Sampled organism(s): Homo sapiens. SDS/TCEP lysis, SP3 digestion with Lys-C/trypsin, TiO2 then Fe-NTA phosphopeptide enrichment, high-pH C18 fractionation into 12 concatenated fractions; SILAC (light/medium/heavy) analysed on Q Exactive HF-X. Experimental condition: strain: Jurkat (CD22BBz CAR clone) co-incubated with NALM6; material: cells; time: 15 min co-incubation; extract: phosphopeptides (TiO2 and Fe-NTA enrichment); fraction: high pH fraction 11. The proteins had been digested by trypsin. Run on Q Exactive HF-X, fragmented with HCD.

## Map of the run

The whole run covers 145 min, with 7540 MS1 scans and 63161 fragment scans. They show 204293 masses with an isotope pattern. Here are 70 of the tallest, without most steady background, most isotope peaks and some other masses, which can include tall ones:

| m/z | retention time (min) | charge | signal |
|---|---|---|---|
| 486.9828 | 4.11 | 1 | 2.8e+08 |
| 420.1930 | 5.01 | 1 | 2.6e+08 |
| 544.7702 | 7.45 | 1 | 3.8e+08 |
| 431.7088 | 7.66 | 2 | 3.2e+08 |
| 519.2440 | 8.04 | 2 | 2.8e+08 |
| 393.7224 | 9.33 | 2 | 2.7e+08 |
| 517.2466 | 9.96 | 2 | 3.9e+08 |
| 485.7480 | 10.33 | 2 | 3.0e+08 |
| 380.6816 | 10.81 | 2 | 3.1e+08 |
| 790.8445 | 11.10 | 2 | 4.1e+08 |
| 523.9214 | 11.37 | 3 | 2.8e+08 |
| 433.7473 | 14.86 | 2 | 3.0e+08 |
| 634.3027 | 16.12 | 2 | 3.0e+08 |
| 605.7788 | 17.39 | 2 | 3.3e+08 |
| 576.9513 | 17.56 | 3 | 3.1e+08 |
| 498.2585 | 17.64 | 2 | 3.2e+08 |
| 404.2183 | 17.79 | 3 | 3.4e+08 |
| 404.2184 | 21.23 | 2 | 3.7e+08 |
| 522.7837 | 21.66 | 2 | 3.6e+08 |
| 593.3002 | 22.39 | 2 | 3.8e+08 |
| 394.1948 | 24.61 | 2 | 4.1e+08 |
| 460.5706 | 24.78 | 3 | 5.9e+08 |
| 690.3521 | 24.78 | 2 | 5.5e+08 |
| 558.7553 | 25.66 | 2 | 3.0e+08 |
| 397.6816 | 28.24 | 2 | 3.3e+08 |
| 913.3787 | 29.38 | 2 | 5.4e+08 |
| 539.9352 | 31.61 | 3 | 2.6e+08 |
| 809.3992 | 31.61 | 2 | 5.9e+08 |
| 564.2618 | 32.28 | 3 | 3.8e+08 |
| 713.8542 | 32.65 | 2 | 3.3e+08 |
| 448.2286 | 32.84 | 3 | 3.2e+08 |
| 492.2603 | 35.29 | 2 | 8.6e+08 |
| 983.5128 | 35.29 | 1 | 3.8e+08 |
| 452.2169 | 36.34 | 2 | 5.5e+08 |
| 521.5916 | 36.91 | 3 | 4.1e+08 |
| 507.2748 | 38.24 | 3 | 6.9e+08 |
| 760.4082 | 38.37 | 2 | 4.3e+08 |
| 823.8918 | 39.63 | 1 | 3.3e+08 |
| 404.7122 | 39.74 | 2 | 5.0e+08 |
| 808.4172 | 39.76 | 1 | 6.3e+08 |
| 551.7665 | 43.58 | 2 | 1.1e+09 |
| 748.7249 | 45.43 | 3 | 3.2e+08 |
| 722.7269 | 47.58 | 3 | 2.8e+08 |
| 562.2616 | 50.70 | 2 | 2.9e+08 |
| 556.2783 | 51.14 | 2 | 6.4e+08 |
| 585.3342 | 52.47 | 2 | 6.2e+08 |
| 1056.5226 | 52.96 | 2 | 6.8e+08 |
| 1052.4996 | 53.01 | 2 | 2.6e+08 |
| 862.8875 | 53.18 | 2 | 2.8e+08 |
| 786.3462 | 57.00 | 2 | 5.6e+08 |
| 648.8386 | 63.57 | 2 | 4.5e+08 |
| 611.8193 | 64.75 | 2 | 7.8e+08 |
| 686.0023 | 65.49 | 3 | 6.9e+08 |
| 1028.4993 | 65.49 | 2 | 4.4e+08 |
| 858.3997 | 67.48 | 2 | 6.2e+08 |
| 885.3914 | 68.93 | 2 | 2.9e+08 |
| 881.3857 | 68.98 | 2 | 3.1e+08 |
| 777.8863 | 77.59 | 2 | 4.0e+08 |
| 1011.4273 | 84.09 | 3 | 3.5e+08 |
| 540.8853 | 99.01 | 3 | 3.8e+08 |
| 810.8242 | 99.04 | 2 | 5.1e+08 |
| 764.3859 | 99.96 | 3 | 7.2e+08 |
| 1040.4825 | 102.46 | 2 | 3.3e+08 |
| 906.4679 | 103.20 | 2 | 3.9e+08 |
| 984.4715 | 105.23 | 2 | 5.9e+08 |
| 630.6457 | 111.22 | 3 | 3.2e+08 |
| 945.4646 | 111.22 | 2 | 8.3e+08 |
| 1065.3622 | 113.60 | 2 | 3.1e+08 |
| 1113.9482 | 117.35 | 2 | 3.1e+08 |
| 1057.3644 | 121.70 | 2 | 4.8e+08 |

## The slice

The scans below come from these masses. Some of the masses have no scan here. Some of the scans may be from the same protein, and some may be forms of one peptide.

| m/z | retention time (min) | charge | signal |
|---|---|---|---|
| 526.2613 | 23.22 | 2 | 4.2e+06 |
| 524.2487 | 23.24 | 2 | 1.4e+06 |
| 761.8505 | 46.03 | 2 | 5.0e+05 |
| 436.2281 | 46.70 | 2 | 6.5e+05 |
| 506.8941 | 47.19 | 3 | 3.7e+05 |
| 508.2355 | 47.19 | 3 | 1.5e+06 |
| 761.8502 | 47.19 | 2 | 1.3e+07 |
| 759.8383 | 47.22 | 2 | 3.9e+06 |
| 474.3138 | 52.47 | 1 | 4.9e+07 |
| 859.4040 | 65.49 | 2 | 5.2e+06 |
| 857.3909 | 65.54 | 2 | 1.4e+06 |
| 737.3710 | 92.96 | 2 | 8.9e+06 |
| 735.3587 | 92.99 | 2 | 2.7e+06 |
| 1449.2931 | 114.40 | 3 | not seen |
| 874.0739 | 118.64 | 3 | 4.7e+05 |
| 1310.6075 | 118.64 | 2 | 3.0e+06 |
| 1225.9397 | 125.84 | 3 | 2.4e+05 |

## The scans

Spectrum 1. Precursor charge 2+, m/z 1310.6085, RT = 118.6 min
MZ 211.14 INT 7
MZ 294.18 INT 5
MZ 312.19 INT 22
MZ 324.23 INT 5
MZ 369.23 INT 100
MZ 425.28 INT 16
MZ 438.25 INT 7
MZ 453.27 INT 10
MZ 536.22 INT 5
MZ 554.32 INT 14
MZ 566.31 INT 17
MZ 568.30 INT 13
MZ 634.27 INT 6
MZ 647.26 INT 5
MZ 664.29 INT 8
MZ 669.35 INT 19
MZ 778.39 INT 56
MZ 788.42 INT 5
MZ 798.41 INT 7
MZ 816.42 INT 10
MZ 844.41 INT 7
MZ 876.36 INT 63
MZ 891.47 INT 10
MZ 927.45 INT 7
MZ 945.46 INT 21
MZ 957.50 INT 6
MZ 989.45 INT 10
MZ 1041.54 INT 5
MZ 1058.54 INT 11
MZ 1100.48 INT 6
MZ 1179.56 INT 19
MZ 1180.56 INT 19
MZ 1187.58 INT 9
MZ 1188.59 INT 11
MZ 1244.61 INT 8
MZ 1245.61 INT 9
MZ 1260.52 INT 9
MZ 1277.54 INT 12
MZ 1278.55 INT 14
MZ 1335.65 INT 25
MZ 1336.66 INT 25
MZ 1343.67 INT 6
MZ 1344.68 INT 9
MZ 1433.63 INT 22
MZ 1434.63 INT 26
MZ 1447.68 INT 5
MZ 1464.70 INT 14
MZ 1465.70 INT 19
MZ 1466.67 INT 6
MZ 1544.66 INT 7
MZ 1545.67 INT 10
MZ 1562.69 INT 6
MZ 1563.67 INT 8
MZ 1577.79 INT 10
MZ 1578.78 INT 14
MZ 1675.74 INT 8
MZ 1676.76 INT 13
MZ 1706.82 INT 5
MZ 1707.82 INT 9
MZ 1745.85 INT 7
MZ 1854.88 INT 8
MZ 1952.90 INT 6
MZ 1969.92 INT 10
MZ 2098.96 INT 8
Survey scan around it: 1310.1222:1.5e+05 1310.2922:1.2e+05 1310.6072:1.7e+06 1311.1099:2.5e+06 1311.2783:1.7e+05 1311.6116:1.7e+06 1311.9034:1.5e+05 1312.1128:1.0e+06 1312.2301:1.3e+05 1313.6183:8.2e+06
Fragment matches:
369.23,y3
536.22,y4
664.29,y5
876.36,y7
989.45,y8
1277.54,y10
1433.63,y12
1562.69,y13
1675.74,y14
312.19,b3
425.28,b4
554.32,b5
669.35,b6
816.42,b7
945.46,b8
1058.54,b9
1187.58,b10
1244.61,b11
1343.67,b12
438.25,y4-98
566.31,y5-98
647.26,y5-17
778.39,y7-98
891.47,y8-98
1100.48,y9-17
1179.56,y10-98
1260.52,y10-17
1335.65,y12-98
1464.70,y13-98
1544.66,y13-18
1577.79,y14-98
1706.82,y15-98
294.18,b3-18
798.41,b7-18
927.45,b8-18
788.42,a7
211.14,int. PI
324.23,int. PIL
453.27,int. PILE
568.30,int. PILED
1180.56,y10-98 isotope
1188.59,b10 isotope
1245.61,b11 isotope
1278.55,y10 isotope
1336.66,y12-98 isotope
1344.68,b12 isotope
1434.63,y12 isotope
1465.70,y13-98 isotope
1545.67,y13-18 isotope
1578.78,y14-98 isotope
1676.76,y14 isotope
1707.82,y15-98 isotope
Leading candidate: TPILEDFELEGVC(+57.02)QLPDQS(+79.97)PPR (prob. 0.99)
Protein: Treslin (TICRR, Q7Z2Z1)

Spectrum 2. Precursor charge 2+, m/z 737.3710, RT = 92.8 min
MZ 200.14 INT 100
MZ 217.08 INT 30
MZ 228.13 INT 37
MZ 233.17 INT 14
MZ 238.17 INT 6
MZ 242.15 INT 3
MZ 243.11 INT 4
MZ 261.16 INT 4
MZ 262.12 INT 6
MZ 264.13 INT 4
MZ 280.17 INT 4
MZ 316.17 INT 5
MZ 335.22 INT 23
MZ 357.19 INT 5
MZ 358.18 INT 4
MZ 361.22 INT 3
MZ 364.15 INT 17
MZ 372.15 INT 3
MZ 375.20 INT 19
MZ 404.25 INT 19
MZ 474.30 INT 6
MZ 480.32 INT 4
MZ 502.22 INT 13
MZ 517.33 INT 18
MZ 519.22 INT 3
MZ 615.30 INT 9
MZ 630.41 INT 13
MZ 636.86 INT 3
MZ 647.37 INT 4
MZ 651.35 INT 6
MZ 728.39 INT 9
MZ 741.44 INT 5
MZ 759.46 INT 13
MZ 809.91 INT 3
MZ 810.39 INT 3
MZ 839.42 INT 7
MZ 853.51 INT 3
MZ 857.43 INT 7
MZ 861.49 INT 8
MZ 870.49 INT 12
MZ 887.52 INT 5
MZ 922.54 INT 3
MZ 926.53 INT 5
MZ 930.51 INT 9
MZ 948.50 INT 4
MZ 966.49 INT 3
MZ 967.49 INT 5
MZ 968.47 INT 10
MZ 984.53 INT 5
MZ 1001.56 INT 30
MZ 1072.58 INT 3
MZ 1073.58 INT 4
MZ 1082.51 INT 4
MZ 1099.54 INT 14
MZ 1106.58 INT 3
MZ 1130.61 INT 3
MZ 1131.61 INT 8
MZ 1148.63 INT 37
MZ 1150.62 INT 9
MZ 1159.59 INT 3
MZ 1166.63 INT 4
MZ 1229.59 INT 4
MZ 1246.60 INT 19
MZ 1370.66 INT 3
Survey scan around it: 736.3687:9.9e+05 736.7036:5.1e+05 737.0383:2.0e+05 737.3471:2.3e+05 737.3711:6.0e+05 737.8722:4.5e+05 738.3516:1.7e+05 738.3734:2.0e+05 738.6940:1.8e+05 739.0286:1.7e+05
Fragment matches:
238.17,y2
335.22,y3
502.22,y4
615.30,y5
728.39,y6
857.43,y7
1099.54,y9
1246.60,y10
228.13,b2
375.20,b3
404.25,y4-98
517.33,y5-98
630.41,y6-98
759.46,y7-98
839.42,y7-18
887.52,y8-98
967.49,y8-18
968.47,y8-17
1001.56,y9-98
1082.51,y9-17
1148.63,y10-98
1229.59,y10-17
357.19,b3-18
358.18,b3-17
200.14,a2
233.17,int. LF-28
243.11,int. NQ
261.16,int. LF
262.12,int. FN
372.15,int. NQE
519.22,int. FNQE
Leading candidate: NLFNQELLS(+79.97)PSK(+4.03) (prob. 0.99)
Protein: Treslin (TICRR, Q7Z2Z1)

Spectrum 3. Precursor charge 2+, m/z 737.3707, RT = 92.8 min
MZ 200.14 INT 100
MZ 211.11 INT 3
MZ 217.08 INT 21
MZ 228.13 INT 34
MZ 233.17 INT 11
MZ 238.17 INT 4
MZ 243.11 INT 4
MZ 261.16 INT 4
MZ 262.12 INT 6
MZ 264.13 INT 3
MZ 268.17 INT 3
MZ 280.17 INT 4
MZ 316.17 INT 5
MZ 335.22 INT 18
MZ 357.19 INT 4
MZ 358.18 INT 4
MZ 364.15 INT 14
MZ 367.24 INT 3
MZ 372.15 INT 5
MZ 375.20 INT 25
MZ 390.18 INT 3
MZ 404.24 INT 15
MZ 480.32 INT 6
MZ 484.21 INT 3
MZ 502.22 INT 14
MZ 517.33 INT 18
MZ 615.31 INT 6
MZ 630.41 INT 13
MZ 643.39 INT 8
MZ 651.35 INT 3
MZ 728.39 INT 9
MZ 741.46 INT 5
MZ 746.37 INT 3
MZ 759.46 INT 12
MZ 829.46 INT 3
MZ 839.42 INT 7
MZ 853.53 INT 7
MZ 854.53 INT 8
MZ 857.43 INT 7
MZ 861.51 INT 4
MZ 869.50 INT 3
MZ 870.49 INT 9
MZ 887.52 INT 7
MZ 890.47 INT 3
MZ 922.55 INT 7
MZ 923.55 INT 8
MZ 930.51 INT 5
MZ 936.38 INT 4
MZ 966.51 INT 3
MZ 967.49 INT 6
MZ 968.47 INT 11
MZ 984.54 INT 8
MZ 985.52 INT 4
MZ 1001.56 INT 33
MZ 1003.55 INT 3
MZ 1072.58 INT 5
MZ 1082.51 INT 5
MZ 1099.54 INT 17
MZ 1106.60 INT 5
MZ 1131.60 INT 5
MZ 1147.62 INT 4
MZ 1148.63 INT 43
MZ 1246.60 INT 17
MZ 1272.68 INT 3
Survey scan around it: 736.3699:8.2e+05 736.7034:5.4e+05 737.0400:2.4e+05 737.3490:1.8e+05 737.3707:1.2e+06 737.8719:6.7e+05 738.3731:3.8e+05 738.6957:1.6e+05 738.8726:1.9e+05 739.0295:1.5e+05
The same precursor as scan 2 and at about the same time. The peaks in common include scan 2's b3, y2, y3, y4, y5, y6, y9 and y10.
Fragment matches:
238.17,y2
335.22,y3
502.22,y4
615.31,y5
728.39,y6
1099.54,y9
1246.60,y10
228.13,b2
375.20,b3
404.24,y4-98
484.21,y4-18
517.33,y5-98
630.41,y6-98
759.46,y7-98
839.42,y7-18
887.52,y8-98
968.47,y8-17
1001.56,y9-98
1082.51,y9-17
1148.63,y10-98
211.11,b2-17
357.19,b3-18
358.18,b3-17
200.14,a2
233.17,int. LF-28
243.11,int. NQ
261.16,int. LF
262.12,int. FN
372.15,int. NQE
390.18,int. FNQ
Leading candidate: NLFNQELLS(+79.97)PSK(+4.03) (prob. 0.99)
Protein: Treslin (TICRR, Q7Z2Z1)

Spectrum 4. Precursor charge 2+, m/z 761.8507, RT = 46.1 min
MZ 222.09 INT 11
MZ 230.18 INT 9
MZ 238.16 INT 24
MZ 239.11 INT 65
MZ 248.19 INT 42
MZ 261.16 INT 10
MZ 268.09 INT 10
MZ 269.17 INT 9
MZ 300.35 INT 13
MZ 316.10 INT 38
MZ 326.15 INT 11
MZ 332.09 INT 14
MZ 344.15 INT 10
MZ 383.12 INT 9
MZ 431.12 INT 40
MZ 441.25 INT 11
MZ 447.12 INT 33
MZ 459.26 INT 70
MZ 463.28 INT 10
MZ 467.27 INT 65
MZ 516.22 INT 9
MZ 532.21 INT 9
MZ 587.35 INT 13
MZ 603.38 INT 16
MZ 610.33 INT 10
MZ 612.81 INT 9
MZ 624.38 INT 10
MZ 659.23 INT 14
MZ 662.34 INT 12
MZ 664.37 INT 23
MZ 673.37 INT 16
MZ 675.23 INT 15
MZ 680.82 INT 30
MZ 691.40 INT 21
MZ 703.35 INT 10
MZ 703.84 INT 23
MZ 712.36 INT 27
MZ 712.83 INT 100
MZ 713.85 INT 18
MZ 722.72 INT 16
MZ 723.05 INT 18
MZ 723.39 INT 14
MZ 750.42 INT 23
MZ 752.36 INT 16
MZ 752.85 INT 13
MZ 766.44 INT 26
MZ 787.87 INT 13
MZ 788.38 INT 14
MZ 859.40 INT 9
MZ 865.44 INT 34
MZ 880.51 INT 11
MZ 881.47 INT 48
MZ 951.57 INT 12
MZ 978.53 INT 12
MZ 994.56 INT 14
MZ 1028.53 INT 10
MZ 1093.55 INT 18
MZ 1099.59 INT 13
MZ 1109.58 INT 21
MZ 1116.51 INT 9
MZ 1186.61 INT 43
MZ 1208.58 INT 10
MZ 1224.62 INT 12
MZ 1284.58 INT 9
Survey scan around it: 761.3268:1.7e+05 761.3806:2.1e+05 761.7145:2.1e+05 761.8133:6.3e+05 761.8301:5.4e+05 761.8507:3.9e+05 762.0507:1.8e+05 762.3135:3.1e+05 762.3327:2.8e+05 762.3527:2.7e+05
Fragment matches:
248.19,y2
463.28,y4
1284.58,y11
239.11,b2
326.15,b3
230.18,y2-18
1028.53,y9-98
1186.61,y11-98
662.34,y12-98^2+
752.85,precursor-18^2+
Leading candidate: THSAS(+79.97)FYSVSQPK(+4.03) (prob. 0.65); THSASFYS(+79.97)VSQPK(+4.03) (prob. 0.35)
Protein: Treslin (TICRR, Q7Z2Z1)

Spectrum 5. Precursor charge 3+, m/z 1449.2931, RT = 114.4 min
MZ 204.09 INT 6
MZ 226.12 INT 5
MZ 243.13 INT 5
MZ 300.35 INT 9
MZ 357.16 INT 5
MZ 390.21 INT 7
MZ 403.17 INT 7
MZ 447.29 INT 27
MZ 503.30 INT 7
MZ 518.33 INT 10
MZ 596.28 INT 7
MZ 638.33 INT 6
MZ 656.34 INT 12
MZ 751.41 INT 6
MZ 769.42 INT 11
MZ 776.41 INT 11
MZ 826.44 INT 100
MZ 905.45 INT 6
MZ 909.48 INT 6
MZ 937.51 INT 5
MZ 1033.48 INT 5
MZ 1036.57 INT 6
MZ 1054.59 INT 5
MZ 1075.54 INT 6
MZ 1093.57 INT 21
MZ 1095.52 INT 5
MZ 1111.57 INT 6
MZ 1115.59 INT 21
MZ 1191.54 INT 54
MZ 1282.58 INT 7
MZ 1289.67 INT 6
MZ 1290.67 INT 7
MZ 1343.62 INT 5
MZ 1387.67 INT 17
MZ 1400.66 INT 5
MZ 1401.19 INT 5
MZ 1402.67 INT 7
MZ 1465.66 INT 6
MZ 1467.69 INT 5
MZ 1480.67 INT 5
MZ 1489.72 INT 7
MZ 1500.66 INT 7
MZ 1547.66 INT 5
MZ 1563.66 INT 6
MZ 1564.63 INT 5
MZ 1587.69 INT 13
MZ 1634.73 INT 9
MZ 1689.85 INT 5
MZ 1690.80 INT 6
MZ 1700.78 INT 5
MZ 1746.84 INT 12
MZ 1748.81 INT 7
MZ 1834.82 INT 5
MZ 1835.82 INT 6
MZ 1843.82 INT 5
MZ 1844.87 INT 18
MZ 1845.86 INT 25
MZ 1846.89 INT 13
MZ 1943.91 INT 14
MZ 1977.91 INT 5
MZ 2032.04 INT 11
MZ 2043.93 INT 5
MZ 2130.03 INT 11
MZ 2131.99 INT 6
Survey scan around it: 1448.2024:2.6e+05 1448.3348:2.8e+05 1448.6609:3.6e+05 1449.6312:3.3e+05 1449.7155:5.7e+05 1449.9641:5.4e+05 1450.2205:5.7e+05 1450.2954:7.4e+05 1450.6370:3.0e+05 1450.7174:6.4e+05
Fragment matches:
390.21,y3
503.30,y4
826.44,y7
1191.54,y10
596.28,y10^2+
1387.67,y12
1634.73,y14
1834.82,y16
243.13,b2
403.17,b3
1563.66,b13
909.48,y8-98
1093.57,y10-98
1289.67,y12-98
1465.66,b13-98
1690.80,b15-98
226.12,int. PQ
357.16,int. PQM
1290.67,y12-98 isotope
1835.82,y16 isotope
Leading candidate: IEC(+57.02)PS(+79.97)PGELDQKEPQMS(+79.97)PSVAASLSC(+57.02)PVPST(+79.97)PPELSQR (prob. 0.55); IEC(+57.02)PS(+79.97)PGELDQKEPQMSPS(+79.97)VAASLSC(+57.02)PVPST(+79.97)PPELSQR (prob. 0.10); IEC(+57.02)PS(+79.97)PGELDQKEPQMSPSVAAS(+79.97)LSC(+57.02)PVPST(+79.97)PPELSQR (prob. 0.05); other (prob. 0.30)
Protein: Treslin (TICRR, Q7Z2Z1), if the peptide is right

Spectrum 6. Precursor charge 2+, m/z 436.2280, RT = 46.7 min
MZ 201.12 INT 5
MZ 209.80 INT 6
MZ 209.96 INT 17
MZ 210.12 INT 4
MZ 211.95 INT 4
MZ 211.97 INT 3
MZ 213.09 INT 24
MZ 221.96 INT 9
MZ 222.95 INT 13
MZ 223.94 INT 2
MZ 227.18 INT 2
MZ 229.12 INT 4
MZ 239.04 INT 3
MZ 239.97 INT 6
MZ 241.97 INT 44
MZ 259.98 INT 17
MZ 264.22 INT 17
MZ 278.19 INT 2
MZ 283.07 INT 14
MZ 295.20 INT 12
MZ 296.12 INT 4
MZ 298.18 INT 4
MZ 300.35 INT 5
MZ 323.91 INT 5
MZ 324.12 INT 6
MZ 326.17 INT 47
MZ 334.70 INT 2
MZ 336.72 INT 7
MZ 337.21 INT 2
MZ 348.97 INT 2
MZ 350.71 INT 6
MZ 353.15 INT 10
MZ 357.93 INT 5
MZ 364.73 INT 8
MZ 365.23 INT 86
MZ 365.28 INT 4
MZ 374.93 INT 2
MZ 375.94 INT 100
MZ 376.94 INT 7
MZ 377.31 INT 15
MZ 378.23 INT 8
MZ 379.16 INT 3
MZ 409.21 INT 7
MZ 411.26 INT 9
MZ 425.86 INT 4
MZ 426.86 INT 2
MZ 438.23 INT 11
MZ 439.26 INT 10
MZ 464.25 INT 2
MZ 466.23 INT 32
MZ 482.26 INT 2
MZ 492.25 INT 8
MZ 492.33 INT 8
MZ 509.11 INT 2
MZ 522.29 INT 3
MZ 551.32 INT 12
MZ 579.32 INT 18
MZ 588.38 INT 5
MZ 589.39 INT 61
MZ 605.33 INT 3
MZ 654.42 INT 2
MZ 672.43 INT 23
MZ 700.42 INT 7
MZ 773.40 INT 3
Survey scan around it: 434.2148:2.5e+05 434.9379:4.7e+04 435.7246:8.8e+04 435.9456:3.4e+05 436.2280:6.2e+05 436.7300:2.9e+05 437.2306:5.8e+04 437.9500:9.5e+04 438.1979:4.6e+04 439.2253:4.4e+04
Fragment matches:
264.22,y2
377.31,y3
492.33,y4
589.39,y5
295.20,y5^2+
283.07,b2
672.43,y6-98
336.72,y6-98^2+
326.17,int. PDI
439.26,int. PDII
Leading candidate: TT(+79.97)PDIIK(+4.03) (prob. 0.95)
Protein: Treslin (TICRR, Q7Z2Z1) (or a close relative)

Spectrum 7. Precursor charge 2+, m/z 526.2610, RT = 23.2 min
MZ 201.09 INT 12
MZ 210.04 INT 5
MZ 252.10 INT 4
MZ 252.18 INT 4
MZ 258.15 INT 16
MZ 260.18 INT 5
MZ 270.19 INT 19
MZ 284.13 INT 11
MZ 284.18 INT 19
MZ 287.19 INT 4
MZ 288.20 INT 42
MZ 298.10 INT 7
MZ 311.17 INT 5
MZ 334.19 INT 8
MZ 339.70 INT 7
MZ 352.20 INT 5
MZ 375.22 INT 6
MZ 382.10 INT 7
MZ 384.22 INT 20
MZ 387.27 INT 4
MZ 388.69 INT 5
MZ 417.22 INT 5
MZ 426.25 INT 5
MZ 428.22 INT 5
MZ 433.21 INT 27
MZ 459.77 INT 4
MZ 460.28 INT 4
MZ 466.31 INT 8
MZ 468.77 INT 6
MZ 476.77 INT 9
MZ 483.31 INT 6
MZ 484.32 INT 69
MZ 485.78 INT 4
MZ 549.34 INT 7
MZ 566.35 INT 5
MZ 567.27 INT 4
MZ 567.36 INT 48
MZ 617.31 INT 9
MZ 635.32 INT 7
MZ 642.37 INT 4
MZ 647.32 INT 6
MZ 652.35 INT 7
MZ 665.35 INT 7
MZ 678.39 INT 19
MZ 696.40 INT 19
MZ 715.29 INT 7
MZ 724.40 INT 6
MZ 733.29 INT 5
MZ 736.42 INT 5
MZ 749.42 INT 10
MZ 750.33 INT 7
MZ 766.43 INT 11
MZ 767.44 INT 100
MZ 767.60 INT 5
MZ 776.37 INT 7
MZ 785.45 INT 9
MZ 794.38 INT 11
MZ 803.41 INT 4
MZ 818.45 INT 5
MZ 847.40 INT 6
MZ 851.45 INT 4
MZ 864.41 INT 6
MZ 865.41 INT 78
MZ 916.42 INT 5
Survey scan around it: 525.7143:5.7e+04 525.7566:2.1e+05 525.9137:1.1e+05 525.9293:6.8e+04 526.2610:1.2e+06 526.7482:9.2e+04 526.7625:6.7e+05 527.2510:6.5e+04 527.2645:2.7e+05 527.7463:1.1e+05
Fragment matches:
288.20,y2
387.27,y3
484.32,y4
794.38,y6
865.41,y7
433.21,y7^2+
258.15,b3
270.19,y2-18
466.31,y4-18
567.36,y5-98
647.32,y5-18
284.18,y5-98^2+
696.40,y6-98
776.37,y6-18
388.69,y6-18^2+
767.44,y7-98
847.40,y7-18
384.22,y7-98^2+
803.41,b8-98
201.09,int. AE
334.19,int. PVH
382.10,int. AET(+79.97)
Leading candidate: SVAET(+79.97)PVHK(+4.03) (prob. 0.99)
Protein: Treslin (TICRR, Q7Z2Z1)

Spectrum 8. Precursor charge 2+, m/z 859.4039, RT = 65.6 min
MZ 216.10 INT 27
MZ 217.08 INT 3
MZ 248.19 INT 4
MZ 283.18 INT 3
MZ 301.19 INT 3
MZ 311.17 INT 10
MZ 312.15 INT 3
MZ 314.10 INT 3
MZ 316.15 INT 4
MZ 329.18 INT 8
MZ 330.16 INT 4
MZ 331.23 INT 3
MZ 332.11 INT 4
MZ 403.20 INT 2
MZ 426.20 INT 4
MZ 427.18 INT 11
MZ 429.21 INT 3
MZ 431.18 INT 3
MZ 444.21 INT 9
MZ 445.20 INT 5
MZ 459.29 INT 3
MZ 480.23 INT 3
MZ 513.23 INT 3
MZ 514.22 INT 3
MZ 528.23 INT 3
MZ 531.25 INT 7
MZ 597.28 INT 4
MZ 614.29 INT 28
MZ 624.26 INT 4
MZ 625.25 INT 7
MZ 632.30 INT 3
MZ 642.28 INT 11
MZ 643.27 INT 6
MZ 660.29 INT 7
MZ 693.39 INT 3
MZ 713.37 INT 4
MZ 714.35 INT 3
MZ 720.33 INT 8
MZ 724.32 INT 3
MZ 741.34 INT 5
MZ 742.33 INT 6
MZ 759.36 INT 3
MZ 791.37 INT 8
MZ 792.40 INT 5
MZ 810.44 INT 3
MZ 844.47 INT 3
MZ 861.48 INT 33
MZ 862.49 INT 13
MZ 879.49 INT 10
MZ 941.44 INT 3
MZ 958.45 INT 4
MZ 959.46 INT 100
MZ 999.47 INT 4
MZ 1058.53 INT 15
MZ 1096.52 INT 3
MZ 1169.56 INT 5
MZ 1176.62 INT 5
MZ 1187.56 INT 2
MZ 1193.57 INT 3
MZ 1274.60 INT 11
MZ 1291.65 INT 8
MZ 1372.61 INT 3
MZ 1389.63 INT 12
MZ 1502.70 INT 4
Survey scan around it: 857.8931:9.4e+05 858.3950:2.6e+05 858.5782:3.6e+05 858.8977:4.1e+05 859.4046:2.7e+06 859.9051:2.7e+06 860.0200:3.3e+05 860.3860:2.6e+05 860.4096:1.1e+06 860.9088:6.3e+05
Fragment matches:
248.19,y2
429.21,y3
720.33,y5
791.37,y6
959.46,y8
480.23,y8^2+
1058.53,y9
1187.56,y10
1274.60,y11
1389.63,y12
1502.70,y13
216.10,b2
329.18,b3
444.21,b4
660.29,b6
759.36,b7
331.23,y3-98
459.29,y4-98
693.39,y6-98
861.48,y8-98
941.44,y8-18
1169.56,y10-18
1176.62,y11-98
1291.65,y12-98
311.17,b3-18
312.15,b3-17
426.20,b4-18
427.18,b4-17
513.23,b5-18
514.22,b5-17
642.28,b6-18
741.34,b7-18
742.33,b7-17
301.19,a3
217.08,int. SE
314.10,int. DSE-18
316.15,int. LDS
330.16,int. TLD
332.11,int. DSE
403.20,int. PAAY
431.18,int. DSEV
Leading candidate: NTLDSEVPAAYQT(+79.97)PK(+4.03) (prob. 0.99)
Protein: Treslin (TICRR, Q7Z2Z1)

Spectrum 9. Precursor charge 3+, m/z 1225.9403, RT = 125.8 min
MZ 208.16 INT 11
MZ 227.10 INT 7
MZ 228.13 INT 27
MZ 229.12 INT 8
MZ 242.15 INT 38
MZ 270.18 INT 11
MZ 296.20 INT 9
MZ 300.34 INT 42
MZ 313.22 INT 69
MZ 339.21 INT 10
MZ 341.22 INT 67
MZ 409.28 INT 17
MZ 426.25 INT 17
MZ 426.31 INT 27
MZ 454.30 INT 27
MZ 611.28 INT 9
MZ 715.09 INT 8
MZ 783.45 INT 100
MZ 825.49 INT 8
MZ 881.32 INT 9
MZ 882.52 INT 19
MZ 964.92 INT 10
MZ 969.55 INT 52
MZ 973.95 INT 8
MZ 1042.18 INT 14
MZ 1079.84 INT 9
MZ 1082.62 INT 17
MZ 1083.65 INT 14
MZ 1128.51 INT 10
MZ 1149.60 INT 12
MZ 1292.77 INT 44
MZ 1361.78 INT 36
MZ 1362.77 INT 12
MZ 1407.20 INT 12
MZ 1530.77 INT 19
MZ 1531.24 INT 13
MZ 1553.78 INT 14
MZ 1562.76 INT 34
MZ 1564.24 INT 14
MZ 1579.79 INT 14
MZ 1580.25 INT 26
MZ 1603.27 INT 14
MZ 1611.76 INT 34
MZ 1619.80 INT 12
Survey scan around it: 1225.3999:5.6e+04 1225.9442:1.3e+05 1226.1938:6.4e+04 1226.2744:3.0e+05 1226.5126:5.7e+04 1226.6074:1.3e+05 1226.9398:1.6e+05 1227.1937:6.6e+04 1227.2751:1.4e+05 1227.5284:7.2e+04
Fragment matches:
339.21,y3
426.25,y4
783.45,y7
882.52,y8
969.55,y9
1082.62,y10
1292.77,y12
1149.60,y20^2+
1611.76,y28^2+
242.15,b3
341.22,b4
454.30,b5
1361.78,y13-98
1562.76,y28-98^2+
313.22,a4
426.31,a5
228.13,int. AGV
270.18,int. GVL
Leading candidate: LAGVLPTDFFSDDSM(+15.99)TQENK(+4.03)S(+79.97)PLLSVPFLSSAR(+6.02) (prob. 0.80); other (prob. 0.20)
Protein: Treslin (TICRR, Q7Z2Z1), if the peptide is right

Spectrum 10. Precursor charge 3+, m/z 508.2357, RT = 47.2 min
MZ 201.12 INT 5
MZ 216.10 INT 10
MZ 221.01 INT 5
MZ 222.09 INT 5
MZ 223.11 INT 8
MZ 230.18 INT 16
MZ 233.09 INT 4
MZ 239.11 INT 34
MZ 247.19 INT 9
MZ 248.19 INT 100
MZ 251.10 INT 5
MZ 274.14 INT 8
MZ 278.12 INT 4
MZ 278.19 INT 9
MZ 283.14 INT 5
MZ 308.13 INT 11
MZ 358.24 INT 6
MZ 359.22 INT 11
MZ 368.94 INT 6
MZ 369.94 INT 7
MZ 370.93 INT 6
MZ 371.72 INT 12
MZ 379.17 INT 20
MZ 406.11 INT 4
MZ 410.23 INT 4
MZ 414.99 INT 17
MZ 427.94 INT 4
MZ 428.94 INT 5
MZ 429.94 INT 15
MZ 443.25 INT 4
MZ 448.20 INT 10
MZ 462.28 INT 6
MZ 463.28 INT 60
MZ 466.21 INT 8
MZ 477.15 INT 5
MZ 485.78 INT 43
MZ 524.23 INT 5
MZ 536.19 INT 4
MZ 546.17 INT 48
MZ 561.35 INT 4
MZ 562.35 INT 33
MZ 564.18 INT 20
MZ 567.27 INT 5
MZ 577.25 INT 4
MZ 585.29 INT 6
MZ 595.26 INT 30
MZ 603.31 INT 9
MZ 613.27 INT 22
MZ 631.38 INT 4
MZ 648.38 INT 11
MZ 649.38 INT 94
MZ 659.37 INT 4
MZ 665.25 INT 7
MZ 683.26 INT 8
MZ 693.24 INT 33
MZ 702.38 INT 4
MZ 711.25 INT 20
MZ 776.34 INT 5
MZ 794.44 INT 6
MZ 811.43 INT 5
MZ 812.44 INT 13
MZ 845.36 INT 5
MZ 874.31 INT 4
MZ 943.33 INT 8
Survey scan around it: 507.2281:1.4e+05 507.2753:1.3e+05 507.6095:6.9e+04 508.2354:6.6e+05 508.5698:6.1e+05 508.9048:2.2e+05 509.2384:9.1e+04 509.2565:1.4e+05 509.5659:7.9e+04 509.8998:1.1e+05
Fragment matches:
248.19,y2
463.28,y4
562.35,y5
649.38,y6
812.44,y7
239.11,b2
406.11,b3
477.15,b4
564.18,b5
711.25,b6
874.31,b7
230.18,y2-18
358.24,y3-18
359.22,y3-17
631.38,y6-18
794.44,y7-18
308.13,b3-98
379.17,b4-98
466.21,b5-98
546.17,b5-18
613.27,b6-98
693.24,b6-18
776.34,b7-98
943.33,b8-18
536.19,a5
683.26,a6
216.10,int. SQ
223.11,int. YS-28
233.09,int. YS-18
251.10,int. YS
Leading candidate: THS(+79.97)ASFYSVSQPK(+4.03) (prob. 0.98)
Protein: Treslin (TICRR, Q7Z2Z1)

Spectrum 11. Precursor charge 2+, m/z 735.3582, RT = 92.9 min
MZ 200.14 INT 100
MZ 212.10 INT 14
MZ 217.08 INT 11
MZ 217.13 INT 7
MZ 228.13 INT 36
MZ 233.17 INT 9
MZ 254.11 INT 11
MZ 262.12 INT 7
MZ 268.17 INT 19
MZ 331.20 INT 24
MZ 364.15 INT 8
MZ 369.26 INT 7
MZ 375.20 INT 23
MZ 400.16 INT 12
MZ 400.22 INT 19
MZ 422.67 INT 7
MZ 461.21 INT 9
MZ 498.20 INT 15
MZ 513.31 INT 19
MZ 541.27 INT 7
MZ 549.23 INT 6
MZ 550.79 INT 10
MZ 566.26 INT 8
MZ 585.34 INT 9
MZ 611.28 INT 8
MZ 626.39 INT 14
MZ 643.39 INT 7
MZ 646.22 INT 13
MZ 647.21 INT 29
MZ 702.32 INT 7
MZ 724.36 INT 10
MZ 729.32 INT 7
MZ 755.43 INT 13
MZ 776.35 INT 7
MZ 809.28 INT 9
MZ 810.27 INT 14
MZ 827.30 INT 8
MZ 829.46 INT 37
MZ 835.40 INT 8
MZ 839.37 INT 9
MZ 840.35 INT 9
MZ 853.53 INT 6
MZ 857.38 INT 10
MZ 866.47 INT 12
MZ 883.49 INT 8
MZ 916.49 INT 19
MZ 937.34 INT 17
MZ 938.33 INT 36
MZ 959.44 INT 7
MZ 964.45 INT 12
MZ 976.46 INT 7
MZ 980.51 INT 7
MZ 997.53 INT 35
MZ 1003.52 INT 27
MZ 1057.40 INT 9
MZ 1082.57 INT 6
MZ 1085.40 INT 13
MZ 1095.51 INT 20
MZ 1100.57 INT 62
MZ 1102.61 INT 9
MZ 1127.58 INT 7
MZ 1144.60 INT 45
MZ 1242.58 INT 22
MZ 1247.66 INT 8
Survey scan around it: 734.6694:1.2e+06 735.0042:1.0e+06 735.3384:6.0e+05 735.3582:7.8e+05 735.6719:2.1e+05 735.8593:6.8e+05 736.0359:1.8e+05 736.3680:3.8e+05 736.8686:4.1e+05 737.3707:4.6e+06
Relative to scan 3, this peptide measures about 4.03 Da lighter. Shared peaks include that scan's b2 and b3. Moved by the same mass: that scan's y3 to 331.20, y4 to 498.20, y5 to 611.28, y6 to 724.36, y9 to 1095.51.
Fragment matches:
331.20,y3
498.20,y4
611.28,y5
724.36,y6
1095.51,y9
1242.58,y10
228.13,b2
375.20,b3
400.22,y4-98
513.31,y5-98
626.39,y6-98
755.43,y7-98
835.40,y7-18
883.49,y8-98
964.45,y8-17
997.53,y9-98
1144.60,y10-98
729.32,b6-17
200.14,a2
262.12,int. FN
Leading candidate: NLFNQELLS(+79.97)PSK (prob. 0.95)
Protein: Treslin (TICRR, Q7Z2Z1)

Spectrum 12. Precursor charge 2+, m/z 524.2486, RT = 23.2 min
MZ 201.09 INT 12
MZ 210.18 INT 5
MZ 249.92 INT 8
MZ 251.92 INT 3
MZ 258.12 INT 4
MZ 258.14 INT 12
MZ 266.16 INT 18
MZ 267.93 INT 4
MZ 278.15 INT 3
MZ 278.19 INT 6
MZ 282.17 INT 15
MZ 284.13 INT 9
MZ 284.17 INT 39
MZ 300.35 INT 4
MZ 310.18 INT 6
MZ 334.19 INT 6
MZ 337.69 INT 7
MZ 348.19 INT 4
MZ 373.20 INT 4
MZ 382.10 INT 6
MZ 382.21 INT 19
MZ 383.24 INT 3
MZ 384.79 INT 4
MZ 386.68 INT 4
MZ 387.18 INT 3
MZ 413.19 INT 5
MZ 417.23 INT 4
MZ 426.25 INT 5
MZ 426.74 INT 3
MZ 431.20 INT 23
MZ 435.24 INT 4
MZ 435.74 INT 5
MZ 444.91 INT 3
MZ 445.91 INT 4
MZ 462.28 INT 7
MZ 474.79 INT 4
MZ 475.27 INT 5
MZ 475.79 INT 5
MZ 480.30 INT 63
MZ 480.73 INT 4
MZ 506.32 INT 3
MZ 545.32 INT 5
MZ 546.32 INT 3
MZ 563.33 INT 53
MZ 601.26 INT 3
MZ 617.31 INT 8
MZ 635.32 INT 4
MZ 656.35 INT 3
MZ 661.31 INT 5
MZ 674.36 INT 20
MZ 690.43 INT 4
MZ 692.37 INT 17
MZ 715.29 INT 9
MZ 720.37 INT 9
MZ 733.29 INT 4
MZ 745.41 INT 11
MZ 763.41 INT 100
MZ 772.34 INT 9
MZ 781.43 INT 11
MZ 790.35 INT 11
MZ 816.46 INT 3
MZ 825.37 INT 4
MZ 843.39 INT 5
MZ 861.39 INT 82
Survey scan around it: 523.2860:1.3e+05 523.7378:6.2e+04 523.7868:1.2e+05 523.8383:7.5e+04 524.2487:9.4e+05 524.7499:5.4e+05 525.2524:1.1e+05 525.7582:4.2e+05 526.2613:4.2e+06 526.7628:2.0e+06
Compared with scan 7, the neutral mass is about 4.02 Da lighter. Recurring here: that scan's b3. Shifted by that mass: scan 7's y2 to 284.17, y3 to 383.24, y4 to 480.30, y6 to 790.35, y7 to 861.39.
Fragment matches:
284.17,y2
383.24,y3
480.30,y4
661.31,y5
790.35,y6
861.39,y7
431.20,y7^2+
480.73,y8^2+
258.14,b3
387.18,b4
266.16,y2-18
462.28,y4-18
563.33,y5-98
282.17,y5-98^2+
692.37,y6-98
772.34,y6-18
386.68,y6-18^2+
763.41,y7-98
843.39,y7-18
382.21,y7-98^2+
475.27,precursor-98^2+
201.09,int. AE
334.19,int. PVH
382.10,int. AET(+79.97)
Leading candidate: SVAET(+79.97)PVHK (prob. 0.99)
Protein: Treslin (TICRR, Q7Z2Z1)

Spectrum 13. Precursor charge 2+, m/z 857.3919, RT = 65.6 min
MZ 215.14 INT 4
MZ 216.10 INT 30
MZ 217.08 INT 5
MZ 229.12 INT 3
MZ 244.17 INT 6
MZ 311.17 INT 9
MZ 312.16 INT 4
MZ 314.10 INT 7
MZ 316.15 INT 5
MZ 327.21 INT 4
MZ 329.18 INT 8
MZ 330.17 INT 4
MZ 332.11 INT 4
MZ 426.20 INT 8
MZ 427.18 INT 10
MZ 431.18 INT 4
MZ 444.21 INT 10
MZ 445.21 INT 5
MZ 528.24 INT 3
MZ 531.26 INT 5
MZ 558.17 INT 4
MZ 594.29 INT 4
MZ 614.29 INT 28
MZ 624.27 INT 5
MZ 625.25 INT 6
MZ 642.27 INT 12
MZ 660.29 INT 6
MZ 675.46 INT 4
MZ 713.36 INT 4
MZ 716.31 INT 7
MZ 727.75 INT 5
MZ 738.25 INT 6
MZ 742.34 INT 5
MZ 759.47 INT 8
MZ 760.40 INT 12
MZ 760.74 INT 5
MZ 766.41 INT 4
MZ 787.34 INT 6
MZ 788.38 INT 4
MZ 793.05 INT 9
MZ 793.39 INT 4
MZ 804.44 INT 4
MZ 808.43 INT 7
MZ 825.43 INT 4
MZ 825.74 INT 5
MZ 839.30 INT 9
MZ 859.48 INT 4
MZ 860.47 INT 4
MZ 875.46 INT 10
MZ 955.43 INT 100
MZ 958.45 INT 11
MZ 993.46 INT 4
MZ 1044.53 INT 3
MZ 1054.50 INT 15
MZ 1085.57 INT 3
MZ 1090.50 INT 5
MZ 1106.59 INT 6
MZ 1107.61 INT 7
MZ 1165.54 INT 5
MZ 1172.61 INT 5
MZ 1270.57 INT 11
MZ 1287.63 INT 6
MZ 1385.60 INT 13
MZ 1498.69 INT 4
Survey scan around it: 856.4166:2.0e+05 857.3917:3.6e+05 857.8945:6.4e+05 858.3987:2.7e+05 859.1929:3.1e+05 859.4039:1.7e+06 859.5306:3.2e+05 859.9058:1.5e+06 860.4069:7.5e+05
Against scan 8, this peptide measures about 4.02 Da lighter. Shared peaks include scan 8's b2, b3, b4 and b6. Moved by the same mass: scan 8's y2 to 244.17, y5 to 716.31, y6 to 787.34, y8 to 955.43, y9 to 1054.50.
Fragment matches:
244.17,y2
716.31,y5
787.34,y6
955.43,y8
1054.50,y9
1270.57,y11
1385.60,y12
1498.69,y13
216.10,b2
329.18,b3
444.21,b4
660.29,b6
327.21,y3-98
760.40,y7-98
1085.57,y10-98
1165.54,y10-18
1172.61,y11-98
1287.63,y12-98
311.17,b3-18
312.16,b3-17
426.20,b4-18
427.18,b4-17
642.27,b6-18
742.34,b7-17
215.14,int. TL
217.08,int. SE
229.12,int. LD
314.10,int. DSE-18
316.15,int. LDS
330.17,int. TLD
332.11,int. DSE
531.26,int. PAAYQ
Leading candidate: NTLDSEVPAAYQT(+79.97)PK (prob. 0.95)
Protein: Treslin (TICRR, Q7Z2Z1)

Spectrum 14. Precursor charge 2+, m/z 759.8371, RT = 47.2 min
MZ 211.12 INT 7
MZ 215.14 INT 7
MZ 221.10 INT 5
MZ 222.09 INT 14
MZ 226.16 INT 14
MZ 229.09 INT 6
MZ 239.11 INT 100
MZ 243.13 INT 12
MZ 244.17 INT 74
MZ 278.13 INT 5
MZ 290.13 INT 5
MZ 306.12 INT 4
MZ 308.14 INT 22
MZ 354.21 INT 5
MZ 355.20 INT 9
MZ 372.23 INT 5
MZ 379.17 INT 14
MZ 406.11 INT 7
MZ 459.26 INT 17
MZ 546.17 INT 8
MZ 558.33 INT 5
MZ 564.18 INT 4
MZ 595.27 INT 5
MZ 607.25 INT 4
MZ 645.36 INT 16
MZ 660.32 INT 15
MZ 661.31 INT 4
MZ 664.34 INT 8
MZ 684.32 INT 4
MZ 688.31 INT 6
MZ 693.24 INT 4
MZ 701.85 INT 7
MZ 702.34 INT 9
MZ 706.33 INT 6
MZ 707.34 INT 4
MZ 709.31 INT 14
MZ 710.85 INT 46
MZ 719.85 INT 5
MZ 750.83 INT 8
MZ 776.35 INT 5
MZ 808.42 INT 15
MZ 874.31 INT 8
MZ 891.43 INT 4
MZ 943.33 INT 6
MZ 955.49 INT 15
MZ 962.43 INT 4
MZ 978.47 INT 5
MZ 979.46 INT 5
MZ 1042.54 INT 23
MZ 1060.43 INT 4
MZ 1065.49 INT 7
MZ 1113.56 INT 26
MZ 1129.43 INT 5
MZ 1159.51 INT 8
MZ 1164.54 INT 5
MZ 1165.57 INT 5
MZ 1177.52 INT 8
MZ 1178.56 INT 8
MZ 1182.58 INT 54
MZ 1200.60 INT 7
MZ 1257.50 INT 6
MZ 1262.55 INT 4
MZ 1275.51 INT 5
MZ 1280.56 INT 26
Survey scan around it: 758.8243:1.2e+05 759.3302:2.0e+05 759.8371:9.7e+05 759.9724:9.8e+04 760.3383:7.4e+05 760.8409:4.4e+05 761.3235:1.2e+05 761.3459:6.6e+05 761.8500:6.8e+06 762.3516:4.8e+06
Relative to scan 10, this peptide measures about 4.03 Da lighter. Shared peaks include scan 10's b2, b3, b5 and b7. Moved by the same mass: scan 10's y2 to 244.17, y4 to 459.26, y5 to 558.33, y6 to 645.36, y7 to 808.42.
Fragment matches:
244.17,y2
372.23,y3
459.26,y4
558.33,y5
645.36,y6
808.42,y7
955.49,y8
1042.54,y9
1113.56,y10
1280.56,y11
709.31,y12^2+
239.11,b2
406.11,b3
564.18,b5
874.31,b7
1060.43,b9
1275.51,b11
226.16,y2-18
354.21,y3-18
355.20,y3-17
1182.58,y11-98
1262.55,y11-18
660.32,y12-98^2+
221.10,b2-18
308.14,b3-98
379.17,b4-98
546.17,b5-18
693.24,b6-18
776.35,b7-98
943.33,b8-18
962.43,b9-98
1129.43,b10-18
1177.52,b11-98
1257.50,b11-18
211.12,a2
710.85,precursor-98^2+
750.83,precursor-18^2+
Leading candidate: THS(+79.97)ASFYSVSQPK (prob. 0.99)
Protein: Treslin (TICRR, Q7Z2Z1)

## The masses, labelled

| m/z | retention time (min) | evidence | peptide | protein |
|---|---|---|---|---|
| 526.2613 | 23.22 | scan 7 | SVAET(+79.97)PVHK(+4.03) | TICRR |
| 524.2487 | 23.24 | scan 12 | SVAET(+79.97)PVHK | TICRR |
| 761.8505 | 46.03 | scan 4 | THSAS(+79.97)FYSVSQPK(+4.03) (site uncertain) | TICRR |
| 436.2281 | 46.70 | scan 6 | TT(+79.97)PDIIK(+4.03) | TICRR (or a close relative) |
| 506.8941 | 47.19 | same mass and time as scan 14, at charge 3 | THS(+79.97)ASFYSVSQPK | TICRR |
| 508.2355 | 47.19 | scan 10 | THS(+79.97)ASFYSVSQPK(+4.03) | TICRR |
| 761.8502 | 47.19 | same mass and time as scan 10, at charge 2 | THS(+79.97)ASFYSVSQPK(+4.03) | TICRR |
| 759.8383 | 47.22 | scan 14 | THS(+79.97)ASFYSVSQPK | TICRR |
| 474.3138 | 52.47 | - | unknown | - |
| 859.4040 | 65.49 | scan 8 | NTLDSEVPAAYQT(+79.97)PK(+4.03) | TICRR |
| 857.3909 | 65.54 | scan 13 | NTLDSEVPAAYQT(+79.97)PK | TICRR |
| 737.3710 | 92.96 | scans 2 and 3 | NLFNQELLS(+79.97)PSK(+4.03) | TICRR |
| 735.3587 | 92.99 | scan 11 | NLFNQELLS(+79.97)PSK | TICRR |
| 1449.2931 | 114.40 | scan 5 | IEC(+57.02)PS(+79.97)PGELDQKEPQMS(+79.97)PSVAASLSC(+57.02)PVPST(+79.97)PPELSQR (uncertain) | TICRR, if the peptide is right |
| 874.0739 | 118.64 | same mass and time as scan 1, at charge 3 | TPILEDFELEGVC(+57.02)QLPDQS(+79.97)PPR | TICRR |
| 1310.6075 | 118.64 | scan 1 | TPILEDFELEGVC(+57.02)QLPDQS(+79.97)PPR | TICRR |
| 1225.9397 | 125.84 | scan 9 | LAGVLPTDFFSDDSM(+15.99)TQENK(+4.03)S(+79.97)PLLSVPFLSSAR(+6.02) (uncertain) | TICRR, if the peptide is right |

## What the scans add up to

- Scans 1, 2, 3, 4, 6, 7, 8, 10, 11, 12, 13 and 14: 6 peptides of Treslin (TICRR, Q7Z2Z1). These scans cover residues 915-926, 965-973, 1024-1036, 1093-1107, 1677-1683 and 1732-1753 of its 1910 residues. 1 of the peptides could also come from a close relative. Scans 5 and 9 may belong here too.